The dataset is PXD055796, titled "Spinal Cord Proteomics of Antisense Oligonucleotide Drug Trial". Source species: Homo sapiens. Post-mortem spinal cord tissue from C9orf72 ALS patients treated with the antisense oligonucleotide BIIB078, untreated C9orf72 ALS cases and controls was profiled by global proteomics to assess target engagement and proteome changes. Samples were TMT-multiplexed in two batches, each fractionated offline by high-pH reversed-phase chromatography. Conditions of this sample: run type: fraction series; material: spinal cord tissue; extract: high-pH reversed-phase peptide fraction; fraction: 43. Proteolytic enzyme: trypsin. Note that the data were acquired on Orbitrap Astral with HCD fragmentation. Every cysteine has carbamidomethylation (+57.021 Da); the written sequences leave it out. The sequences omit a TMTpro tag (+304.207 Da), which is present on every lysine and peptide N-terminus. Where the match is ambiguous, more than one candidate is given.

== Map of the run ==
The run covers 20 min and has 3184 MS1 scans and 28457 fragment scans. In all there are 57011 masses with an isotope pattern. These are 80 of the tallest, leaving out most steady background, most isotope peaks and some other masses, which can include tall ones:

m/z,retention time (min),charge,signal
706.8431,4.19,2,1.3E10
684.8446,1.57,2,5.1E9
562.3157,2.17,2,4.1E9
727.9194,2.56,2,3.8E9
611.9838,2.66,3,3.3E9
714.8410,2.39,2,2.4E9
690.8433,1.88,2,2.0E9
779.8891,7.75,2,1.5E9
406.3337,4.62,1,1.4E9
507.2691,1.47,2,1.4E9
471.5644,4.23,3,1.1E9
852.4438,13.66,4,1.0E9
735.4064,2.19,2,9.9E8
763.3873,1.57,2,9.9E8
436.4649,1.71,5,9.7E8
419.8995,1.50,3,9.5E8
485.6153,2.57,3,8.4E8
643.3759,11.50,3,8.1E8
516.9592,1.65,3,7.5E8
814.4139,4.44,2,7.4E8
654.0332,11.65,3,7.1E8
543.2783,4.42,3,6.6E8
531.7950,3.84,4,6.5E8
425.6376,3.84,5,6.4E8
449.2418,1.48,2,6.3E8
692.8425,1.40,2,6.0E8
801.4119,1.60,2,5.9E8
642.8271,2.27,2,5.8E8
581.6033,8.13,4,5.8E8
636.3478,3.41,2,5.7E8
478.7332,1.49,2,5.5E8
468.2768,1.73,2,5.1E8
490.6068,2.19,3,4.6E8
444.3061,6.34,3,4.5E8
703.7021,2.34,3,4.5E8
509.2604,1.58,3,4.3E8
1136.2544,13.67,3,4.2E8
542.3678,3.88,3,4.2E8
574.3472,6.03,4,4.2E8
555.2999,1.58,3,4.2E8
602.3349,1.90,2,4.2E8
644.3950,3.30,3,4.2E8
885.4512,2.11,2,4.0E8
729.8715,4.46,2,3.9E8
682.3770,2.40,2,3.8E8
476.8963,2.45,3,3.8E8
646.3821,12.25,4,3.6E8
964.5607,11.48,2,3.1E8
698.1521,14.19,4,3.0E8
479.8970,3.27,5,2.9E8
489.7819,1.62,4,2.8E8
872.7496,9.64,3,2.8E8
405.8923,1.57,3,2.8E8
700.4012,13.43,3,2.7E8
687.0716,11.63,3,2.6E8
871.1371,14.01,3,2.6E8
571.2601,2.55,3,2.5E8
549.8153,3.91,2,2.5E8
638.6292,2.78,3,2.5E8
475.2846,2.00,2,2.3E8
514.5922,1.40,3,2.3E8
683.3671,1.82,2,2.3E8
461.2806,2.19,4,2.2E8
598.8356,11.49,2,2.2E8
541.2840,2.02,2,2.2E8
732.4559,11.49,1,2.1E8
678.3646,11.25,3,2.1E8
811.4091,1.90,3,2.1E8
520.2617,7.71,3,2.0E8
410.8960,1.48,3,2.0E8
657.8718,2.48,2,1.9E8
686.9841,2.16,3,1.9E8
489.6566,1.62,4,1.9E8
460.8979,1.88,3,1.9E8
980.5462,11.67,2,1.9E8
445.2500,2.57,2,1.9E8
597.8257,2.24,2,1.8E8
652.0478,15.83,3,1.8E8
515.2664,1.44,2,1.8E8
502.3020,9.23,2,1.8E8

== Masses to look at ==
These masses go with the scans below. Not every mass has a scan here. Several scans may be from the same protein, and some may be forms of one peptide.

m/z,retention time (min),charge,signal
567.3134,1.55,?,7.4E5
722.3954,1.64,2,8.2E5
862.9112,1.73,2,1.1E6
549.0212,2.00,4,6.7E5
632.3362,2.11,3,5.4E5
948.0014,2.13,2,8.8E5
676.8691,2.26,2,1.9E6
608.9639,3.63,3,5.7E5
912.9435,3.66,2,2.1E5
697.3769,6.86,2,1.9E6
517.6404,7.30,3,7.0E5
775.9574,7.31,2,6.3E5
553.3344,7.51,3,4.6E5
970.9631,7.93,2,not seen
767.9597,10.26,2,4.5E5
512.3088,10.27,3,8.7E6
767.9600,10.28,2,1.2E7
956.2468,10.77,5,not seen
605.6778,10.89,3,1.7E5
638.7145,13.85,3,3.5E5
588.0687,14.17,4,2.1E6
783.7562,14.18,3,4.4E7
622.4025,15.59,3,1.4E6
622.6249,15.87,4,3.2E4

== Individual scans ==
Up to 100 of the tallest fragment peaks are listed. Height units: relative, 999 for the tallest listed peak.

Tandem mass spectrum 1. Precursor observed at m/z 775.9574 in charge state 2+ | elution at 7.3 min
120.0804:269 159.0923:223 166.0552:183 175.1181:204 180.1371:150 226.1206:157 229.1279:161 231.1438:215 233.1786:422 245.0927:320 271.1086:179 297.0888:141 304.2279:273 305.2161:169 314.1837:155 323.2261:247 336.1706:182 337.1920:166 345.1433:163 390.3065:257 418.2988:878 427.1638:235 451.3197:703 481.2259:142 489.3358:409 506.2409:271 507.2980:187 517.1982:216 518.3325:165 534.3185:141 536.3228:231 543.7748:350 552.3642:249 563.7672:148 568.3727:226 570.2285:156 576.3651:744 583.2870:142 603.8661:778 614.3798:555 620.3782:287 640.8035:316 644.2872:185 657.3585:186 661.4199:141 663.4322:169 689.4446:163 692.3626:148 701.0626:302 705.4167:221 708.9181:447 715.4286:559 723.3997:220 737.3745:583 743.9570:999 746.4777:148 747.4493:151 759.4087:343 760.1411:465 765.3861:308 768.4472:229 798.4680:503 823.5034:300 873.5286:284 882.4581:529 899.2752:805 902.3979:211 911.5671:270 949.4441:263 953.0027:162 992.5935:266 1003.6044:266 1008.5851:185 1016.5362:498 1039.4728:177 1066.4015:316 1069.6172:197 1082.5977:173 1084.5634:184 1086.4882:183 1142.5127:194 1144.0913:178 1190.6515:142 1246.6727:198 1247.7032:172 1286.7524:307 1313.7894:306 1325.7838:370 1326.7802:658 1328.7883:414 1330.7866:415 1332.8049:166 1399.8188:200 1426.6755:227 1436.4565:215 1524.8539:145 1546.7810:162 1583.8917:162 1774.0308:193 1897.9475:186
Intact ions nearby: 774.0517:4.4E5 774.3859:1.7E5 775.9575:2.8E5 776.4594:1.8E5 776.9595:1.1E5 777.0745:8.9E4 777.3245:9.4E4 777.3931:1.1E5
Peak assignments: 451.3197 [y1 +K], 614.3798 [y2 +Y], 715.4286 [y3 +T], 418.2988 [b1 +L], 489.3358 [b2 +A], 576.3651 [b3 +S], 689.4446 [b4 +L], 798.4680 [y4-64], 1069.6172 [y7-64], 873.5286 [b6-64], 1082.5977 [b7-18], 390.3065 [a1], 743.9570 [p-64^2], 305.2161 [intact tag]
Sequences that fit:
  LASLM(+15.99)TYK: near certain, 99%

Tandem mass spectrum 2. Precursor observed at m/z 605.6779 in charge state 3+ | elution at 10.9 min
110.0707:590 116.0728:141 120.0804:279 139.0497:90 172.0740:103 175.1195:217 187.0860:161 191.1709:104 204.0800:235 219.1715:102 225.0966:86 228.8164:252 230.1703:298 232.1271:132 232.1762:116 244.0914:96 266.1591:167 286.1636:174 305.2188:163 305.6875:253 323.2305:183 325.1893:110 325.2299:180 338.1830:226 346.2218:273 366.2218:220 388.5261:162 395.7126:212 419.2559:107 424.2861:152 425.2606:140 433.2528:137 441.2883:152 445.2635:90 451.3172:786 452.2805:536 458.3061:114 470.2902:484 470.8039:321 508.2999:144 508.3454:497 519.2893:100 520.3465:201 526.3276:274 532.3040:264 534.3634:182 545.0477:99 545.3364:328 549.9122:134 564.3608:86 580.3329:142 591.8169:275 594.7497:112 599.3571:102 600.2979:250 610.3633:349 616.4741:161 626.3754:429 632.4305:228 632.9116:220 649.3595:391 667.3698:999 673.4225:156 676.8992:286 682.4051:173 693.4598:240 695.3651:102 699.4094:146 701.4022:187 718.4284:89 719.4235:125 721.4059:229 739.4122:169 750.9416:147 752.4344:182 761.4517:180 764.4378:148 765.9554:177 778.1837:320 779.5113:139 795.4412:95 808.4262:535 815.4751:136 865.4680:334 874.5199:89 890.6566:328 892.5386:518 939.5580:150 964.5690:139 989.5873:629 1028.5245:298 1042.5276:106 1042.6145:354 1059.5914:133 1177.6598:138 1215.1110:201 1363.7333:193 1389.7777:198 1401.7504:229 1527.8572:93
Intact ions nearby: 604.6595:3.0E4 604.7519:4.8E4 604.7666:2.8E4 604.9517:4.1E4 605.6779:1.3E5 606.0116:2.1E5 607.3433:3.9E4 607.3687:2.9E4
Peak assignments: 175.1195 [y1 +R], 458.3061 [y4 +LGL], 545.3364 [y5 +S], 682.4051 [y6 +H], 892.5386 [y8 +PL], 989.5873 [y9 +P], 1177.6598 [y11 +TS], 1363.7333 [y12 +W], 452.2805 [b1 +F], 739.4122 [b3 +WT], 1527.8572 [b11], 441.2883 [y4-17], 874.5199 [y8-18], 1059.5914 [y10-17], 580.3329 [y11-18^2], 721.4059 [b3-18], 808.4262 [b4-18], 424.2861 [a1], 610.3633 [a2], 338.1830 [int LHS], 110.0707 [immonium H], 120.0804 [immonium F]
Sequences that fit:
  FWTSPPLHSLGLR: near certain, 99%

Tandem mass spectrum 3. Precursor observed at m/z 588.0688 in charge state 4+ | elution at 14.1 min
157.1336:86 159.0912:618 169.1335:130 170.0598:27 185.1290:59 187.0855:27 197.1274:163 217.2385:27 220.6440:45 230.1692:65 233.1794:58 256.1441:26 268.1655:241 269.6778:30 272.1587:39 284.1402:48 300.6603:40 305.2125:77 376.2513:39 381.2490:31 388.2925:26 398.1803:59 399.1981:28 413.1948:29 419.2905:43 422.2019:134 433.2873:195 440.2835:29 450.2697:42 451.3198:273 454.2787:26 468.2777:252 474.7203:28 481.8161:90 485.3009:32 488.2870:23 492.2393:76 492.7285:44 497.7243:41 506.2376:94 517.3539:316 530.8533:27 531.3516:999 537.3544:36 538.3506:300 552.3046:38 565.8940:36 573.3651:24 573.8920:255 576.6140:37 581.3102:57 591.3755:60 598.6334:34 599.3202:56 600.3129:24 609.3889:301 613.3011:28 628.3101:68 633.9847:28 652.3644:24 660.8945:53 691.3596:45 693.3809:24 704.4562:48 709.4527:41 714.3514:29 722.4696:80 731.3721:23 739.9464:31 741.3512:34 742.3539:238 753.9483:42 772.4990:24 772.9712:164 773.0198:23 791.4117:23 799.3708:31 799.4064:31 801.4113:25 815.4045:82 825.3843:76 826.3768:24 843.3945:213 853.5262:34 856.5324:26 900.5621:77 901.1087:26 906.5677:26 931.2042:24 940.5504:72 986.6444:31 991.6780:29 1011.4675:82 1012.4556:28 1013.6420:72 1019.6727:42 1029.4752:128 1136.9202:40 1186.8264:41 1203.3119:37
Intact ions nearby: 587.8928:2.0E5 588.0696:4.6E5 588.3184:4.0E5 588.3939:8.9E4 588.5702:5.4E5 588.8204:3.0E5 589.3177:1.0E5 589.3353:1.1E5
Peak assignments: 451.3198 [y1 +K], 538.3506 [y2 +S], 269.6778 [y2^2], 609.3889 [y3 +A], 722.4696 [y4 +L], 853.5262 [y5 +M], 940.5504 [y6 +S], 660.8945 [y10^2], 753.9483 [y11^2 +W], 468.2777 [b1 +Y], 628.3101 [b2 +C], 742.3539 [b3 +N], 843.3945 [b4 +T], 1029.4752 [b5 +W], 591.3755 [y3-18], 704.4562 [y4-18], 825.3843 [b4-18], 826.3768 [b4-17], 1011.4675 [b5-18], 1012.4556 [b5-17], 440.2835 [a1], 600.3129 [a2], 714.3514 [a3], 815.4045 [a4], 268.1655 [int PVA], 272.1587 [int AIS], 381.2490 [int PVAI], 599.3202 [int PVAISM], 159.0912 [immonium W], 305.2125 [intact tag]
Sequences that fit:
  YCNTWPVAISMLASK: near certain, 99%

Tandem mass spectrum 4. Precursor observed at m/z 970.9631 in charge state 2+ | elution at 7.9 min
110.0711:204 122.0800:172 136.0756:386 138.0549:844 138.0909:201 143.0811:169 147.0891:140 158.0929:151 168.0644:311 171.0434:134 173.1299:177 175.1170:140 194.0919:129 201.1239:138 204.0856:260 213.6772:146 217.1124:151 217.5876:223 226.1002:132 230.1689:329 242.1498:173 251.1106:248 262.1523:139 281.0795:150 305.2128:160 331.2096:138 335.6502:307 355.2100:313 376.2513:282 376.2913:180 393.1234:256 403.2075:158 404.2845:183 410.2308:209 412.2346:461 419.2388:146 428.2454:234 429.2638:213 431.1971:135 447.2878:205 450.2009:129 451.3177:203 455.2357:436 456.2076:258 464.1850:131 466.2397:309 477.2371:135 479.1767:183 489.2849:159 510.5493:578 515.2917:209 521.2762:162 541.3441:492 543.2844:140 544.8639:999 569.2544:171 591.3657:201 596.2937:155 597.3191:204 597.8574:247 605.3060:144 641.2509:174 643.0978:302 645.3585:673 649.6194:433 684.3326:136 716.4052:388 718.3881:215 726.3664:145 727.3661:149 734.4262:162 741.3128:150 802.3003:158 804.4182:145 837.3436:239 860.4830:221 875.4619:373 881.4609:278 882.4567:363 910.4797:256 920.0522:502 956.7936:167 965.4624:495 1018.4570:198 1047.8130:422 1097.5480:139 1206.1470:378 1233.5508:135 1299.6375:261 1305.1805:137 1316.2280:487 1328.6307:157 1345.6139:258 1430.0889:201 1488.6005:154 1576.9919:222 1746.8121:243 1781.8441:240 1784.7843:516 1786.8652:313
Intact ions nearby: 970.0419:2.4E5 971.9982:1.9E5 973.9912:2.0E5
Peak assignments: 175.1170 [y1 +R], 262.1523 [y2 +S], 466.2397 [y4 +GF], 965.4624 [y9], 597.3191 [b2 +YE], 726.3664 [b3 +E], 1233.5508 [b8], 158.0929 [y1-17], 1328.6307 [b9-18], 136.0756 [immonium Y], 305.2128 [intact tag]
Sequences that fit:
  YEESYGEALEGFSR: very likely, 90%

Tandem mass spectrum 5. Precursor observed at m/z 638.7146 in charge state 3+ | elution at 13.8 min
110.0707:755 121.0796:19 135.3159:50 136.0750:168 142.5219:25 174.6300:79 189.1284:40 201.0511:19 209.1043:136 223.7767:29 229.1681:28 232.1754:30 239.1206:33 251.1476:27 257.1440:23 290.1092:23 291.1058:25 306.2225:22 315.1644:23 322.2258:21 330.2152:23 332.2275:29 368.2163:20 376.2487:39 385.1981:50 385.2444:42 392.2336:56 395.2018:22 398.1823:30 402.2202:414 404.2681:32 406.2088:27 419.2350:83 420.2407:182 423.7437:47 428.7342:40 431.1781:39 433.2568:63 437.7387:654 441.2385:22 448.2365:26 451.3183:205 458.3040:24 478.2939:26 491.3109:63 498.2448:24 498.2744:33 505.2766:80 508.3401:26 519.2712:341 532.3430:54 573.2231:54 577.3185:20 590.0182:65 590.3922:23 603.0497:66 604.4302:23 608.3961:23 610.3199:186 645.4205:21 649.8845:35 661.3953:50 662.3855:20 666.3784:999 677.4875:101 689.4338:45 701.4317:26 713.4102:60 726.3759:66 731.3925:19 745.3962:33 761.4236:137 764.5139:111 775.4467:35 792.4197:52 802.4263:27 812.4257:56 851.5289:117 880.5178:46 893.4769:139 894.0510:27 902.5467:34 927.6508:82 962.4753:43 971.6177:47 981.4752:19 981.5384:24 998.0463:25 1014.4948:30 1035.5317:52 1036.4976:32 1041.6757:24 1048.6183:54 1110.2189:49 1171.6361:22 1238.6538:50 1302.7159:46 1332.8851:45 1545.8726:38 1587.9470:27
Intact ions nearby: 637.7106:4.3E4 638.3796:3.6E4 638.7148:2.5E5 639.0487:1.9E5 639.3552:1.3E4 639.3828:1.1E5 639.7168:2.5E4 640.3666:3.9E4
Peak assignments: 451.3183 [y1 +K], 677.4875 [y3 +LL], 764.5139 [y4 +S], 420.2407 [b1 +D], 666.3784 [b3 +VF], 402.2202 [b4^2 +H], 437.7387 [b5^2 +A], 519.2712 [b6^2 +Y], 428.7342 [b5-18^2], 610.3199 [b8-18^2], 491.3109 [a2], 209.1043 [int HA], 110.0707 [immonium H], 136.0750 [immonium Y]
Sequences that fit:
  DVFHAYLSLLK: near certain, 99%

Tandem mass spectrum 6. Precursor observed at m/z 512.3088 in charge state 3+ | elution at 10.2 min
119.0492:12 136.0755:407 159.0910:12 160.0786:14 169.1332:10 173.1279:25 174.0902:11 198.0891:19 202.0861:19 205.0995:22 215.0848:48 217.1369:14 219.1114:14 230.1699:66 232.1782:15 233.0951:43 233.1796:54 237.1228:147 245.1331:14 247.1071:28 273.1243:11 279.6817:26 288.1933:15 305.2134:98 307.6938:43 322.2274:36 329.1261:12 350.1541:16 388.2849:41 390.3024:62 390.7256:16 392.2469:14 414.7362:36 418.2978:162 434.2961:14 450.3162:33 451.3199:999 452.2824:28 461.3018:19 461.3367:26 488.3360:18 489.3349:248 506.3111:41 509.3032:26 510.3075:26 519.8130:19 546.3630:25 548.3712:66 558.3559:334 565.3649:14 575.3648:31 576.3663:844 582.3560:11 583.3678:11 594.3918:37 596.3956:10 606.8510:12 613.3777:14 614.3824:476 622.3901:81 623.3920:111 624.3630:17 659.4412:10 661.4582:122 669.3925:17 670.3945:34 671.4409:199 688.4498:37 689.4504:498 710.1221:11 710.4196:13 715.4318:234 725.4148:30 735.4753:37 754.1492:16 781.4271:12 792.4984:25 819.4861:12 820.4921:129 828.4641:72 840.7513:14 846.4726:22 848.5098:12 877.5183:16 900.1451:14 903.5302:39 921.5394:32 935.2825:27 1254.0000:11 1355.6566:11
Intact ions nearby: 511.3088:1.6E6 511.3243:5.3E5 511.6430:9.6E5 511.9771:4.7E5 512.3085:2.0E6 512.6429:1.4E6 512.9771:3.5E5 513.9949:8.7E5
Against scan 1, this peptide measures about 16.00 Da lighter. Shared peaks include that scan's b1, b2, b3, b4, y1, y2 and y3.
Peak assignments: 451.3199 [y1 +K], 614.3824 [y2 +Y], 307.6938 [y2^2], 715.4318 [y3 +T], 846.4726 [y4 +M], 418.2978 [b1 +L], 489.3349 [b2 +A], 576.3663 [b3 +S], 689.4504 [b4 +L], 820.4921 [b5 +M], 921.5394 [b6 +T], 434.2961 [y1-17], 828.4641 [y4-18], 414.7362 [y4-18^2], 558.3559 [b3-18], 671.4409 [b4-18], 903.5302 [b6-18], 390.3024 [a1], 461.3367 [a2], 548.3712 [a3], 661.4582 [a4], 792.4984 [a5], 506.3111 [p-18^3], 205.0995 [int MT-28], 215.0848 [int MT-18], 217.1369 [int LM-28], 233.0951 [int MT], 245.1331 [int LM], 136.0755 [immonium Y], 305.2134 [intact tag]
Sequences that fit:
  LASLMTYK: near certain, 99%

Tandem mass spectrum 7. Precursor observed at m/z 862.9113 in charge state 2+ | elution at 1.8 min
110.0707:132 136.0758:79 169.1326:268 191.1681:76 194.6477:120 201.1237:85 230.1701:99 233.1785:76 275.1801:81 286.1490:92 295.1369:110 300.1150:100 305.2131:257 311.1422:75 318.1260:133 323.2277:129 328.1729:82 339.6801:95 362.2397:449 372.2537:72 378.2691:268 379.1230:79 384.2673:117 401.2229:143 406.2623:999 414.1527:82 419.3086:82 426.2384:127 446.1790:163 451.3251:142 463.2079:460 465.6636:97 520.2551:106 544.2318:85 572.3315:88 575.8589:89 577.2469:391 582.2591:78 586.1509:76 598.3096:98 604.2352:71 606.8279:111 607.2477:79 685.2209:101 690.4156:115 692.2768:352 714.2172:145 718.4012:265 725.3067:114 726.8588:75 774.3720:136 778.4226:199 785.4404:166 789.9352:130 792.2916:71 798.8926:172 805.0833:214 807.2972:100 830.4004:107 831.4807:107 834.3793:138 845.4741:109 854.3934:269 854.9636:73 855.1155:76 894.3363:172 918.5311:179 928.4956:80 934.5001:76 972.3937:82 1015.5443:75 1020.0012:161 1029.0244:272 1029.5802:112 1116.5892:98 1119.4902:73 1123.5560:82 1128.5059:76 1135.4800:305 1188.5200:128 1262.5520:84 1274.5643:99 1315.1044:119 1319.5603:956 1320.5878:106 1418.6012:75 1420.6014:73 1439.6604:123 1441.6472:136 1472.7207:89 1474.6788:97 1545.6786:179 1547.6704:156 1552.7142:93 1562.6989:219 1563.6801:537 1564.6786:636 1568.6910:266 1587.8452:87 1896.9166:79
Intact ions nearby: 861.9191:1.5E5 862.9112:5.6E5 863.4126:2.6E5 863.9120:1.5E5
Peak assignments: 463.2079 [y3 +CRQ], 577.2469 [y4 +N], 692.2768 [y5 +N(+0.98)], 807.2972 [y6 +D], 894.3363 [y7 +S], 1135.4800 [y9 +QL], 1319.5603 [y11 +PS], 406.2623 [b1 +T], 718.4012 [b4 +PSQ], 831.4807 [b5 +L], 918.5311 [b6 +S], 286.1490 [y2-17], 446.1790 [y3-17], 572.3315 [b3-18], 1015.5443 [b7-18], 378.2691 [a1], 854.3934 [p-17^2], 305.2131 [intact tag]
Sequences that fit:
  TPSQLSDN(+0.98)NCRQ: likely, 80%
  TPSQLSDNN(+0.98)CRQ: long shot, 20%

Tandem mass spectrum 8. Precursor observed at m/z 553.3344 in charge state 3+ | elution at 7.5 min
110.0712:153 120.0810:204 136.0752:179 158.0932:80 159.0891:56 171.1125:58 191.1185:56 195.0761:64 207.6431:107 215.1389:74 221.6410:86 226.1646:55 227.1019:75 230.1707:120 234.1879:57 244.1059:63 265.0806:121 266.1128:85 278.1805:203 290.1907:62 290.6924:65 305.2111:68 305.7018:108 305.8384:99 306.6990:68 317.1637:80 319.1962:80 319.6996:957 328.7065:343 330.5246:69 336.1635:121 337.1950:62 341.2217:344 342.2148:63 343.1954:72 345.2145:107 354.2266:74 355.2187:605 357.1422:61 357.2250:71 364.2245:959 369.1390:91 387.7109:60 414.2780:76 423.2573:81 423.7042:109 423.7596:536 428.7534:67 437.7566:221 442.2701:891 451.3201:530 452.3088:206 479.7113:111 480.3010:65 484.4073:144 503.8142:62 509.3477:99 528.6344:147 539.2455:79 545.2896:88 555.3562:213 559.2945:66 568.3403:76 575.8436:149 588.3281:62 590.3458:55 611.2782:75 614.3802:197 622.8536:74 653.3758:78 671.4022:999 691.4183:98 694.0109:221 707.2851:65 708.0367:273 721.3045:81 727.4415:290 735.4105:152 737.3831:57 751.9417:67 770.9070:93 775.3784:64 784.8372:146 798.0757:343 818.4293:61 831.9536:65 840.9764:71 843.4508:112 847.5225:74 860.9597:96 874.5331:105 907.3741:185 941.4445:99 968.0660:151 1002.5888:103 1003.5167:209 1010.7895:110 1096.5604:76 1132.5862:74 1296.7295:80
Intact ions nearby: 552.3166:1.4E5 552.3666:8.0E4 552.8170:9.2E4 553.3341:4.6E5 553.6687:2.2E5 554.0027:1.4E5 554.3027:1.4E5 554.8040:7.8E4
Peak assignments: 451.3201 [y1 +K], 226.1646 [y1^2], 614.3802 [y2 +Y], 671.4022 [y3 +G], 1002.5888 [y6 +AFL], 442.2701 [b1 +H], 221.6410 [b1^2], 555.3562 [b2 +L], 278.1805 [b2^2], 328.7065 [b3^2 +T], 727.4415 [b4 +A], 364.2245 [b4^2], 437.7566 [b5^2 +F], 319.6996 [b3-18^2], 355.2187 [b4-18^2], 428.7534 [b5-18^2], 414.2780 [a1], 171.1125 [int LG], 215.1389 [int LT], 110.0712 [immonium H], 120.0810 [immonium F], 136.0752 [immonium Y], 305.2111 [intact tag]
Sequences that fit:
  HLTAFLGYK: near certain, 99%

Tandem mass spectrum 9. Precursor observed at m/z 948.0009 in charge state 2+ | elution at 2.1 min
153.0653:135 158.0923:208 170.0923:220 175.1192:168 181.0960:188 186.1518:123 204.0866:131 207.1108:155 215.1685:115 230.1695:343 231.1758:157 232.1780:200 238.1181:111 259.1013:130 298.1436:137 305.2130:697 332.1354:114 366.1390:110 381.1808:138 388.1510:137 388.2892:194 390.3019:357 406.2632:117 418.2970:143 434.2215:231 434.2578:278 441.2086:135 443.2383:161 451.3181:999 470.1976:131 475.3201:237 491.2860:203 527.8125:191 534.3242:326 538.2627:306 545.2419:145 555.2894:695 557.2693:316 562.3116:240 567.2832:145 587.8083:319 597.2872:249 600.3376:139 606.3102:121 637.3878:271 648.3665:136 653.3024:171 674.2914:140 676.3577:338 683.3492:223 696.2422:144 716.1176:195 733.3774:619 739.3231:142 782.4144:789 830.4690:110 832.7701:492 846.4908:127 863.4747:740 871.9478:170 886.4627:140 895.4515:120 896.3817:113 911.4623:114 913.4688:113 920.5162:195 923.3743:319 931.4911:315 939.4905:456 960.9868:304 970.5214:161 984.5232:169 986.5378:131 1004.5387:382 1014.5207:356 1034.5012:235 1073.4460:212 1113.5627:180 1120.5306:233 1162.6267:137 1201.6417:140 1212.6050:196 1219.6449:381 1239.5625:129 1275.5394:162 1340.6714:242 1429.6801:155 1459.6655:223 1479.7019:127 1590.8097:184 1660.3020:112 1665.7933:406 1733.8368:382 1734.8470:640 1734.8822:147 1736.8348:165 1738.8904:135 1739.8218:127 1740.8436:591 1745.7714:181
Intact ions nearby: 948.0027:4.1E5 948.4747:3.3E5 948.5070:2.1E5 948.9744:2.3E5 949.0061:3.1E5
Peak assignments: 451.3181 [y1 +K], 637.3878 [y3 +AD], 863.4747 [y5 +PE], 1162.6267 [y8 +PTT], 1219.6449 [y9 +G], 434.2578 [b1 +E], 491.2860 [b2 +G], 562.3116 [b3 +A], 676.3577 [b4 +N], 733.3774 [b5 +G], 931.4911 [b7 +PT], 1201.6417 [y9-18], 913.4688 [b7-18], 1014.5207 [b8-18], 406.2632 [a1], 534.3242 [a3], 648.3665 [a4], 939.4905 [p-17^2], 597.2872 [int PTTPEA], 305.2130 [intact tag]
Sequences that fit:
  EGANGPTTPEADK: near certain, 99%

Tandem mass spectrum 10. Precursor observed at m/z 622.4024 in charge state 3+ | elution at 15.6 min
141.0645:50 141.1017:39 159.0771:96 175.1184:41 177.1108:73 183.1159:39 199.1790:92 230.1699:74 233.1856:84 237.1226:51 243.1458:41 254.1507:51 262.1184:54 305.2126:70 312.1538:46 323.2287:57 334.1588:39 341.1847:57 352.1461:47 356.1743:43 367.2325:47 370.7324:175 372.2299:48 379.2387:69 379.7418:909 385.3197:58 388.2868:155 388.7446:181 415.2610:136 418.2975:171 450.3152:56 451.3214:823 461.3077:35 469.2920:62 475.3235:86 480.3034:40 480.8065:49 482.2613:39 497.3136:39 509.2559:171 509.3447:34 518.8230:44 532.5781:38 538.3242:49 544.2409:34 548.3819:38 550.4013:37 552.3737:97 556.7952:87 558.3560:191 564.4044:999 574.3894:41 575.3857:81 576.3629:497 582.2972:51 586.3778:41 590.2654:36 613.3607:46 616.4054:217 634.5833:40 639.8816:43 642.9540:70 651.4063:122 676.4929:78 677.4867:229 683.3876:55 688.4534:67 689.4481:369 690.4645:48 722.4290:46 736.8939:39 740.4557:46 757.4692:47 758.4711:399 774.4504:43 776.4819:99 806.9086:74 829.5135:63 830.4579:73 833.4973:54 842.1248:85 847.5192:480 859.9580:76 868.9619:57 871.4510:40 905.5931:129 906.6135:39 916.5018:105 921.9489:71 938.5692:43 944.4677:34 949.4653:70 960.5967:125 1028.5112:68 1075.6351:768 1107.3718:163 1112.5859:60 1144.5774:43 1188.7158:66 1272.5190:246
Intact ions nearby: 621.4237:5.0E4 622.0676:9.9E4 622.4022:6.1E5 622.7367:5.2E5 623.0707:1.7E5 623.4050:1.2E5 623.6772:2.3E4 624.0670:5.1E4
Peak assignments: 451.3214 [y1 +K], 564.4044 [y2 +I], 677.4867 [y3 +L], 905.5931 [y5 +DI], 418.2975 [b1 +L], 475.3235 [b2 +G], 576.3629 [b3 +T], 689.4481 [b4 +L], 776.4819 [b5 +S], 847.5192 [b6 +A], 960.5967 [b7 +L], 1075.6351 [b8 +D], 1188.7158 [b9 +I], 558.3560 [b3-18], 758.4711 [b5-18], 829.5135 [b6-18], 548.3819 [a3], 616.4054 [p-18^3], 141.0645 [int GT-18], 159.0771 [int GT], 305.2126 [intact tag]
Sequences that fit:
  LGTLSALDILIK: near certain, 99%

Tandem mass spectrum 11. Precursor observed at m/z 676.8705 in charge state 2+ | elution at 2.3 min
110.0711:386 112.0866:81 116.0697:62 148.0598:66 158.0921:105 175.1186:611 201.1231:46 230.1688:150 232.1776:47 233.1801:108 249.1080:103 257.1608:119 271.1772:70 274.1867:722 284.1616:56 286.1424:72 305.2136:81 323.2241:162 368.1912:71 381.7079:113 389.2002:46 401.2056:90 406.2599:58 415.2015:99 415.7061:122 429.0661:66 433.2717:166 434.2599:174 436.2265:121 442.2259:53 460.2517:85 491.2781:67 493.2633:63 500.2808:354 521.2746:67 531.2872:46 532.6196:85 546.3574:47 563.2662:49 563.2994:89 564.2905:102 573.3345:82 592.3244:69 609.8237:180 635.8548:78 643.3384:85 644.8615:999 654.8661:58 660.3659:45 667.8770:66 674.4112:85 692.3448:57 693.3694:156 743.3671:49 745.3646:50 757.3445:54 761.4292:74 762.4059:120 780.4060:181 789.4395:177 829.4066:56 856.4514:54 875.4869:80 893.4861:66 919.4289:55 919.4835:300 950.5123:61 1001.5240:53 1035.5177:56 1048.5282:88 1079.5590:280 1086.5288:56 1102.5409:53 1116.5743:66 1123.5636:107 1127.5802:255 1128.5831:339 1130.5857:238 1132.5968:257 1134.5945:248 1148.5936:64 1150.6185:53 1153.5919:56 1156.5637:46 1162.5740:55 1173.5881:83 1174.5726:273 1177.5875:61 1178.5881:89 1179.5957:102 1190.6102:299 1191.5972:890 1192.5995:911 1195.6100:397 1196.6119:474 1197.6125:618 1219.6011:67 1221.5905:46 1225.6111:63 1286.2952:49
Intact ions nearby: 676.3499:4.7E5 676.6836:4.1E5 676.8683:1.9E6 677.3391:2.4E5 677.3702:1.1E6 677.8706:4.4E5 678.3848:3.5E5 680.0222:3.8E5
Peak assignments: 175.1186 [y1 +R], 274.1867 [y2 +V], 460.2517 [y4 +GE], 573.3345 [y5 +L], 660.3659 [y6 +S], 919.4835 [y9 +GTT], 434.2599 [b1 +E], 491.2781 [b2 +G], 592.3244 [b3 +T], 693.3694 [b4 +T], 780.4060 [b5 +S], 893.4861 [b6 +L], 950.5123 [b7 +G], 1079.5590 [b8 +E], 158.0921 [y1-17], 257.1608 [y2-17], 643.3384 [y6-17], 875.4869 [b6-18], 406.2599 [a1], 112.0866 [immonium R-17], 305.2136 [intact tag]
Sequences that fit:
  EGTTSLGEVR: near certain, 99%

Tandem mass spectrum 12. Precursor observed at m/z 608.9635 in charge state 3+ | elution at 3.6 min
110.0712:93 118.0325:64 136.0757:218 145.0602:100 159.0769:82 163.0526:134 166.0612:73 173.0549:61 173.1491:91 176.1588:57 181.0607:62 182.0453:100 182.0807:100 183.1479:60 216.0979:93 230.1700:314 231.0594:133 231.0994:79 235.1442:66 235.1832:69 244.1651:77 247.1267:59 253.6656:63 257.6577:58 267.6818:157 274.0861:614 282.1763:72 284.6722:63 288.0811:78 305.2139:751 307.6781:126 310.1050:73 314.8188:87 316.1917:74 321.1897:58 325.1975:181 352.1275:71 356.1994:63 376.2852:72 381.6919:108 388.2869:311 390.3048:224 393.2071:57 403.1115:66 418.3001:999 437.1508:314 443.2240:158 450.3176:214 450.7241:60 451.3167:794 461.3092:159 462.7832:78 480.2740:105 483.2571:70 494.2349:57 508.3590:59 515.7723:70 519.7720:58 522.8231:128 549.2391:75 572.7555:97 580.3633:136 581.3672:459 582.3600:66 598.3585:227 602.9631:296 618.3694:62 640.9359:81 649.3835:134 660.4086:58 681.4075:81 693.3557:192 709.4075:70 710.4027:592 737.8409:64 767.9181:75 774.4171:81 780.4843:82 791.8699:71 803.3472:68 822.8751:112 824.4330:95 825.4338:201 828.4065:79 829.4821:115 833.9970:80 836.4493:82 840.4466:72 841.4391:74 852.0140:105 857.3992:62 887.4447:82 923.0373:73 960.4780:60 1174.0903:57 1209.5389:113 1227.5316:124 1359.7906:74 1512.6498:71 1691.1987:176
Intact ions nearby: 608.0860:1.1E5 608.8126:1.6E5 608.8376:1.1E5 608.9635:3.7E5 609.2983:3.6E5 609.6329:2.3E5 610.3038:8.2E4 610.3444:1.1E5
Peak assignments: 451.3167 [y1 +K], 598.3585 [y2 +M(+15.99)], 828.4065 [y4 +DD], 418.3001 [b1 +I], 581.3672 [b2 +Y], 710.4027 [b3 +E], 825.4338 [b4 +D], 1227.5316 [b8], 649.3835 [y3-64], 549.2391 [y7-18^2], 1209.5389 [b8-18], 390.3048 [a1], 602.9631 [p-18^3], 288.0811 [int DGD], 403.1115 [int DGDD], 136.0757 [immonium Y], 305.2139 [intact tag]
Sequences that fit:
  IYEDGDDDM(+15.99)K: near certain, 99%

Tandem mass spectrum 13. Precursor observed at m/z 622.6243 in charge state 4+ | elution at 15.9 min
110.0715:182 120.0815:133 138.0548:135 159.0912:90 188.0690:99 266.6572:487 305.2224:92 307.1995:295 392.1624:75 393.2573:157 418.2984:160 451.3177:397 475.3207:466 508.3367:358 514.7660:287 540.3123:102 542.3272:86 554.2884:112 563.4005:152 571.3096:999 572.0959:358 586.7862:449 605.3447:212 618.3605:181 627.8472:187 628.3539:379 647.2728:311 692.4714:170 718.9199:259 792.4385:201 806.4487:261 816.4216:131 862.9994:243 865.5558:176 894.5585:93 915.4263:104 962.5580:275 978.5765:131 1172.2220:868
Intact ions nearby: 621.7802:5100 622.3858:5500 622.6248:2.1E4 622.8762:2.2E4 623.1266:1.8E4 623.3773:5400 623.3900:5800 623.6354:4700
Peak assignments: 451.3177 [y1 +K], 692.4714 [y3 +QL], 514.7660 [b6^2], 571.3096 [b7^2 +L], 627.8472 [b8^2 +L], 806.4487 [b11^2 +PLF], 862.9994 [b12^2 +L], 962.5580 [b14^2 +AQ], 618.3605 [p-17^4], 542.3272 [int PLFLA], 110.0715 [immonium H], 120.0815 [immonium F]
Sequences that fit:
  ENTIEHLLPLFLAQLK: likely, 70%

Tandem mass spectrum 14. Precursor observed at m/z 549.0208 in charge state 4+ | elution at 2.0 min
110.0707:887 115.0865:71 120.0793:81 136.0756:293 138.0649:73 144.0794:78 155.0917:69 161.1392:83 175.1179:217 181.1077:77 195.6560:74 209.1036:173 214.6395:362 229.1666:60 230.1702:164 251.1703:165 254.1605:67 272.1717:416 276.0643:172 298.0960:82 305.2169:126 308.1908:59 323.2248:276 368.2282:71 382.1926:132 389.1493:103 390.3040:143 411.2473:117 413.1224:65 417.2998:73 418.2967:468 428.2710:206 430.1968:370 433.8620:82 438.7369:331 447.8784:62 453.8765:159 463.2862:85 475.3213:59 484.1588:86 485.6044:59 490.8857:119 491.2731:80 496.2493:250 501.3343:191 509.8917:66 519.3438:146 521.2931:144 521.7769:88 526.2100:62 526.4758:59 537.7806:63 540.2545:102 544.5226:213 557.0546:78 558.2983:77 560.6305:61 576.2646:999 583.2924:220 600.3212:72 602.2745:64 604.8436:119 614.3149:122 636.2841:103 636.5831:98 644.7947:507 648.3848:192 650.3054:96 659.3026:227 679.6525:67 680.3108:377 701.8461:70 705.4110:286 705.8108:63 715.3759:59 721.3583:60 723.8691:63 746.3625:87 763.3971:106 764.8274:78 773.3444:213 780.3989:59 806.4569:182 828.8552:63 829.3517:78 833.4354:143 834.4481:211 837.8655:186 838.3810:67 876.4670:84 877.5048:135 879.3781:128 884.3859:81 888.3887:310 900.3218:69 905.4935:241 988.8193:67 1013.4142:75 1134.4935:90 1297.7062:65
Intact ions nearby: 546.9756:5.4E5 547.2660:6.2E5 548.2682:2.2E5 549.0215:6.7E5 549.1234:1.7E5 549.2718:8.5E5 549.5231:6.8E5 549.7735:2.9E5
Peak assignments: 175.1179 [y1 +R], 272.1717 [y2 +P], 428.2710 [y3 +R], 214.6395 [y3^2], 600.3212 [y5 +GD], 382.1926 [y6^2 +Y], 876.4670 [y7 +I], 438.7369 [y7^2], 496.2493 [y8^2 +D], 576.2646 [y9^2 +C], 644.7947 [y10^2 +H], 430.1968 [y10^3], 680.3108 [y11^2 +A], 453.8765 [y11^3], 773.3444 [y13^2 +GE], 837.8655 [y14^2 +E], 888.3887 [y15^2 +T], 418.2967 [b1 +I], 519.3438 [b2 +T], 648.3848 [b3 +E], 705.4110 [b4 +G], 834.4481 [b5 +E], 905.4935 [b6 +A], 521.7769 [b7^2 +H], 659.3026 [b9^2 +CD], 254.1605 [y2-18], 411.2473 [y3-17], 583.2924 [y5-17], 746.3625 [y6-17], 1134.4935 [y9-17], 636.2841 [y10-17^2], 764.8274 [y13-17^2], 828.8552 [y14-18^2], 829.3517 [y14-17^2], 879.3781 [y15-18^2], 501.3343 [b2-18], 650.3054 [b9-18^2], 390.3040 [a1], 806.4569 [a5], 544.5226 [p-18^4], 181.1077 [int AH-28], 209.1036 [int AH], 276.0643 [int CD], 298.0960 [int HC], 389.1493 [int CDI], 413.1224 [int HCD], 484.1588 [int AHCD], 526.2100 [int HCDI], 110.0707 [immonium H], 136.0756 [immonium Y]
Sequences that fit:
  ITEGEAHCDIYGDRPR: near certain, 99%

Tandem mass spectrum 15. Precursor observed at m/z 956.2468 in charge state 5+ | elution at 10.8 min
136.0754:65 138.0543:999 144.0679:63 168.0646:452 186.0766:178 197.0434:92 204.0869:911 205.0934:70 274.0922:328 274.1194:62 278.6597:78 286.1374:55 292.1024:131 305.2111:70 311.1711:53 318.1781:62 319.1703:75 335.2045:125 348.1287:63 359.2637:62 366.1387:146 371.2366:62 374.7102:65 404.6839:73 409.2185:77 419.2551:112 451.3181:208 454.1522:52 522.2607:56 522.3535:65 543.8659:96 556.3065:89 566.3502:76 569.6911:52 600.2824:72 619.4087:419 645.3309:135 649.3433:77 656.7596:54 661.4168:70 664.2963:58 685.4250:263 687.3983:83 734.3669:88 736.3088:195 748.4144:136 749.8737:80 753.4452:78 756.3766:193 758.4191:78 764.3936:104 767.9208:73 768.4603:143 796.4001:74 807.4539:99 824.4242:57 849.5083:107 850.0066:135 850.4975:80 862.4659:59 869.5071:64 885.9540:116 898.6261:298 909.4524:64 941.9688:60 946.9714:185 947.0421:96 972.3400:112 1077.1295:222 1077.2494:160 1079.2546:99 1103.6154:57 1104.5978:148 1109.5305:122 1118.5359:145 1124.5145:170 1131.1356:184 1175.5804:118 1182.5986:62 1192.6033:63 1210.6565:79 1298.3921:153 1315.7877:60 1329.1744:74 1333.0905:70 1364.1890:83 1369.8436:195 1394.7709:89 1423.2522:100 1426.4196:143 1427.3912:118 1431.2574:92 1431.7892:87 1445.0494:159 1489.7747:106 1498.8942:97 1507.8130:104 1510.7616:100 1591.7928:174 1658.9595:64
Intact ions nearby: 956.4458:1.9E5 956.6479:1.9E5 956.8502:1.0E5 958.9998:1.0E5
Peak assignments: nothing assigned
Sequences that fit: unknown

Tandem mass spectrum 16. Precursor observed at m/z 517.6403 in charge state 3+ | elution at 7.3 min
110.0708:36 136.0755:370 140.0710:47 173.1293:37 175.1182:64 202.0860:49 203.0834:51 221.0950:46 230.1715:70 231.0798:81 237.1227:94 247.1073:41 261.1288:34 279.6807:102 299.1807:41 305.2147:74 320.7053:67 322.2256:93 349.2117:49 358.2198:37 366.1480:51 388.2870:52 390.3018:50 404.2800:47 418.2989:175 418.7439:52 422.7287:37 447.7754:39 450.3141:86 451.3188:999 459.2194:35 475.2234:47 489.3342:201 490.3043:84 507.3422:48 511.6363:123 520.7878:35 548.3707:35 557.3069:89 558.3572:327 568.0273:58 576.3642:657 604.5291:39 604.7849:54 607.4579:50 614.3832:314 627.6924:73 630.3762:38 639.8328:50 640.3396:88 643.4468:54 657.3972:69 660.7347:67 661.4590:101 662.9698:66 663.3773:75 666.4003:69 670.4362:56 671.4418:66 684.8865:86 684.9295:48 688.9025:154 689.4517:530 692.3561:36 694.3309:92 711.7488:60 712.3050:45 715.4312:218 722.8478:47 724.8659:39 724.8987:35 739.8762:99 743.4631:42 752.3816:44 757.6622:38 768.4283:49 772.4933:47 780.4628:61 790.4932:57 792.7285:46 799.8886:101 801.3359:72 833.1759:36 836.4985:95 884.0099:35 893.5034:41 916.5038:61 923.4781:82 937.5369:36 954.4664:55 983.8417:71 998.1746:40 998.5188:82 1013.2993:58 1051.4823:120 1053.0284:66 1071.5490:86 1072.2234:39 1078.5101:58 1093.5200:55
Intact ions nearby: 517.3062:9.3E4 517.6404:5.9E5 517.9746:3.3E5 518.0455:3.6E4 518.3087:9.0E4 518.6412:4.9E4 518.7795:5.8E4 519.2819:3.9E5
The same neutral mass as scan 1, at another charge and at about the same time. The peaks in common include scan 1's b1, b2, b3, b4, y1, y2 and y3.
Peak assignments: 451.3188 [y1 +K], 614.3832 [y2 +Y], 715.4312 [y3 +T], 358.2198 [y3^2], 418.2989 [b1 +L], 489.3342 [b2 +A], 576.3642 [b3 +S], 689.4517 [b4 +L], 937.5369 [b6 +M(+15.99)T], 299.1807 [y2-17^2], 349.2117 [y3-18^2], 422.7287 [y4-18^2], 558.3572 [b3-18], 671.4418 [b4-18], 772.4933 [b5-64], 390.3018 [a1], 548.3707 [a3], 661.4590 [a4], 511.6363 [p-18^3], 261.1288 [int LM(+15.99)], 136.0755 [immonium Y], 305.2147 [intact tag]
Sequences that fit:
  LASLM(+15.99)TYK: near certain, 99%

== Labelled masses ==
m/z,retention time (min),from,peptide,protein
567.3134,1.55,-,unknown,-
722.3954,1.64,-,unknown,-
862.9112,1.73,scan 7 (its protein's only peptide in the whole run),TPSQLSDN(+0.98)NCRQ (site uncertain),VPS26B (rests on one peptide)
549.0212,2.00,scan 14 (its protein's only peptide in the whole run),ITEGEAHCDIYGDRPR,DEPDC5 (rests on one peptide)
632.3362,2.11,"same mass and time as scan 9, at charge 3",EGANGPTTPEADK,GLUD1 (or a close relative)
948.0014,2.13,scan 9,EGANGPTTPEADK,GLUD1 (or a close relative)
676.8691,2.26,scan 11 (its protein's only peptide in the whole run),EGTTSLGEVR,VPS26B (rests on one peptide)
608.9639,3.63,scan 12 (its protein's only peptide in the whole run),IYEDGDDDM(+15.99)K,CACYBP (rests on one peptide)
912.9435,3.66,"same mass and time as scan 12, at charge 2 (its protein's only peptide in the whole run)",IYEDGDDDM(+15.99)K,CACYBP (rests on one peptide)
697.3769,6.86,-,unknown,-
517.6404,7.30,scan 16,LASLM(+15.99)TYK,GLUD1 (or a close relative)
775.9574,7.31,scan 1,LASLM(+15.99)TYK,GLUD1 (or a close relative)
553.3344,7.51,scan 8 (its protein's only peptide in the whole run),HLTAFLGYK,RPL3 (or a close relative) (rests on one peptide)
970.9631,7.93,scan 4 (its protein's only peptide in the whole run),YEESYGEALEGFSR,TTC5 (rests on one peptide)
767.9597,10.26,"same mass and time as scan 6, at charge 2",LASLMTYK,GLUD1 (or a close relative)
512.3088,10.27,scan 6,LASLMTYK,GLUD1 (or a close relative)
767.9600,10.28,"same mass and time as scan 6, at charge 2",LASLMTYK,GLUD1 (or a close relative)
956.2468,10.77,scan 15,unknown,-
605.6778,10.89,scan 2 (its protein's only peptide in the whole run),FWTSPPLHSLGLR,STAB1 (rests on one peptide)
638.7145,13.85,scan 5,DVFHAYLSLLK,CAND1
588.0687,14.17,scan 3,YCNTWPVAISMLASK,SORD
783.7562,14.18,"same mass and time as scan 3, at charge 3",YCNTWPVAISMLASK,SORD
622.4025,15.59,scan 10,LGTLSALDILIK,CAND1
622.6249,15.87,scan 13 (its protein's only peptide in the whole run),ENTIEHLLPLFLAQLK (uncertain),"PPP2R1B, if the peptide is right (rests on one peptide)"

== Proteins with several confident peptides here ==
- Scans 1, 6, 9 and 16: 2 peptides of Glutamate dehydrogenase 1, mitochondrial (GLUD1, P00367). These scans cover residues 164-171 and 403-415 of its 558 residues. Each could also come from a close relative.
- Scans 5 and 10: 2 peptides of Cullin-associated NEDD8-dissociated protein 1 (CAND1, Q86VP6). These scans cover residues 393-403 and 668-679 of its 1230 residues.
- Scans 7 and 11: 2 peptides of Vacuolar protein sorting-associated protein 26B (VPS26B, Q4G0F5). These scans cover residues 315-336 of its 336 residues.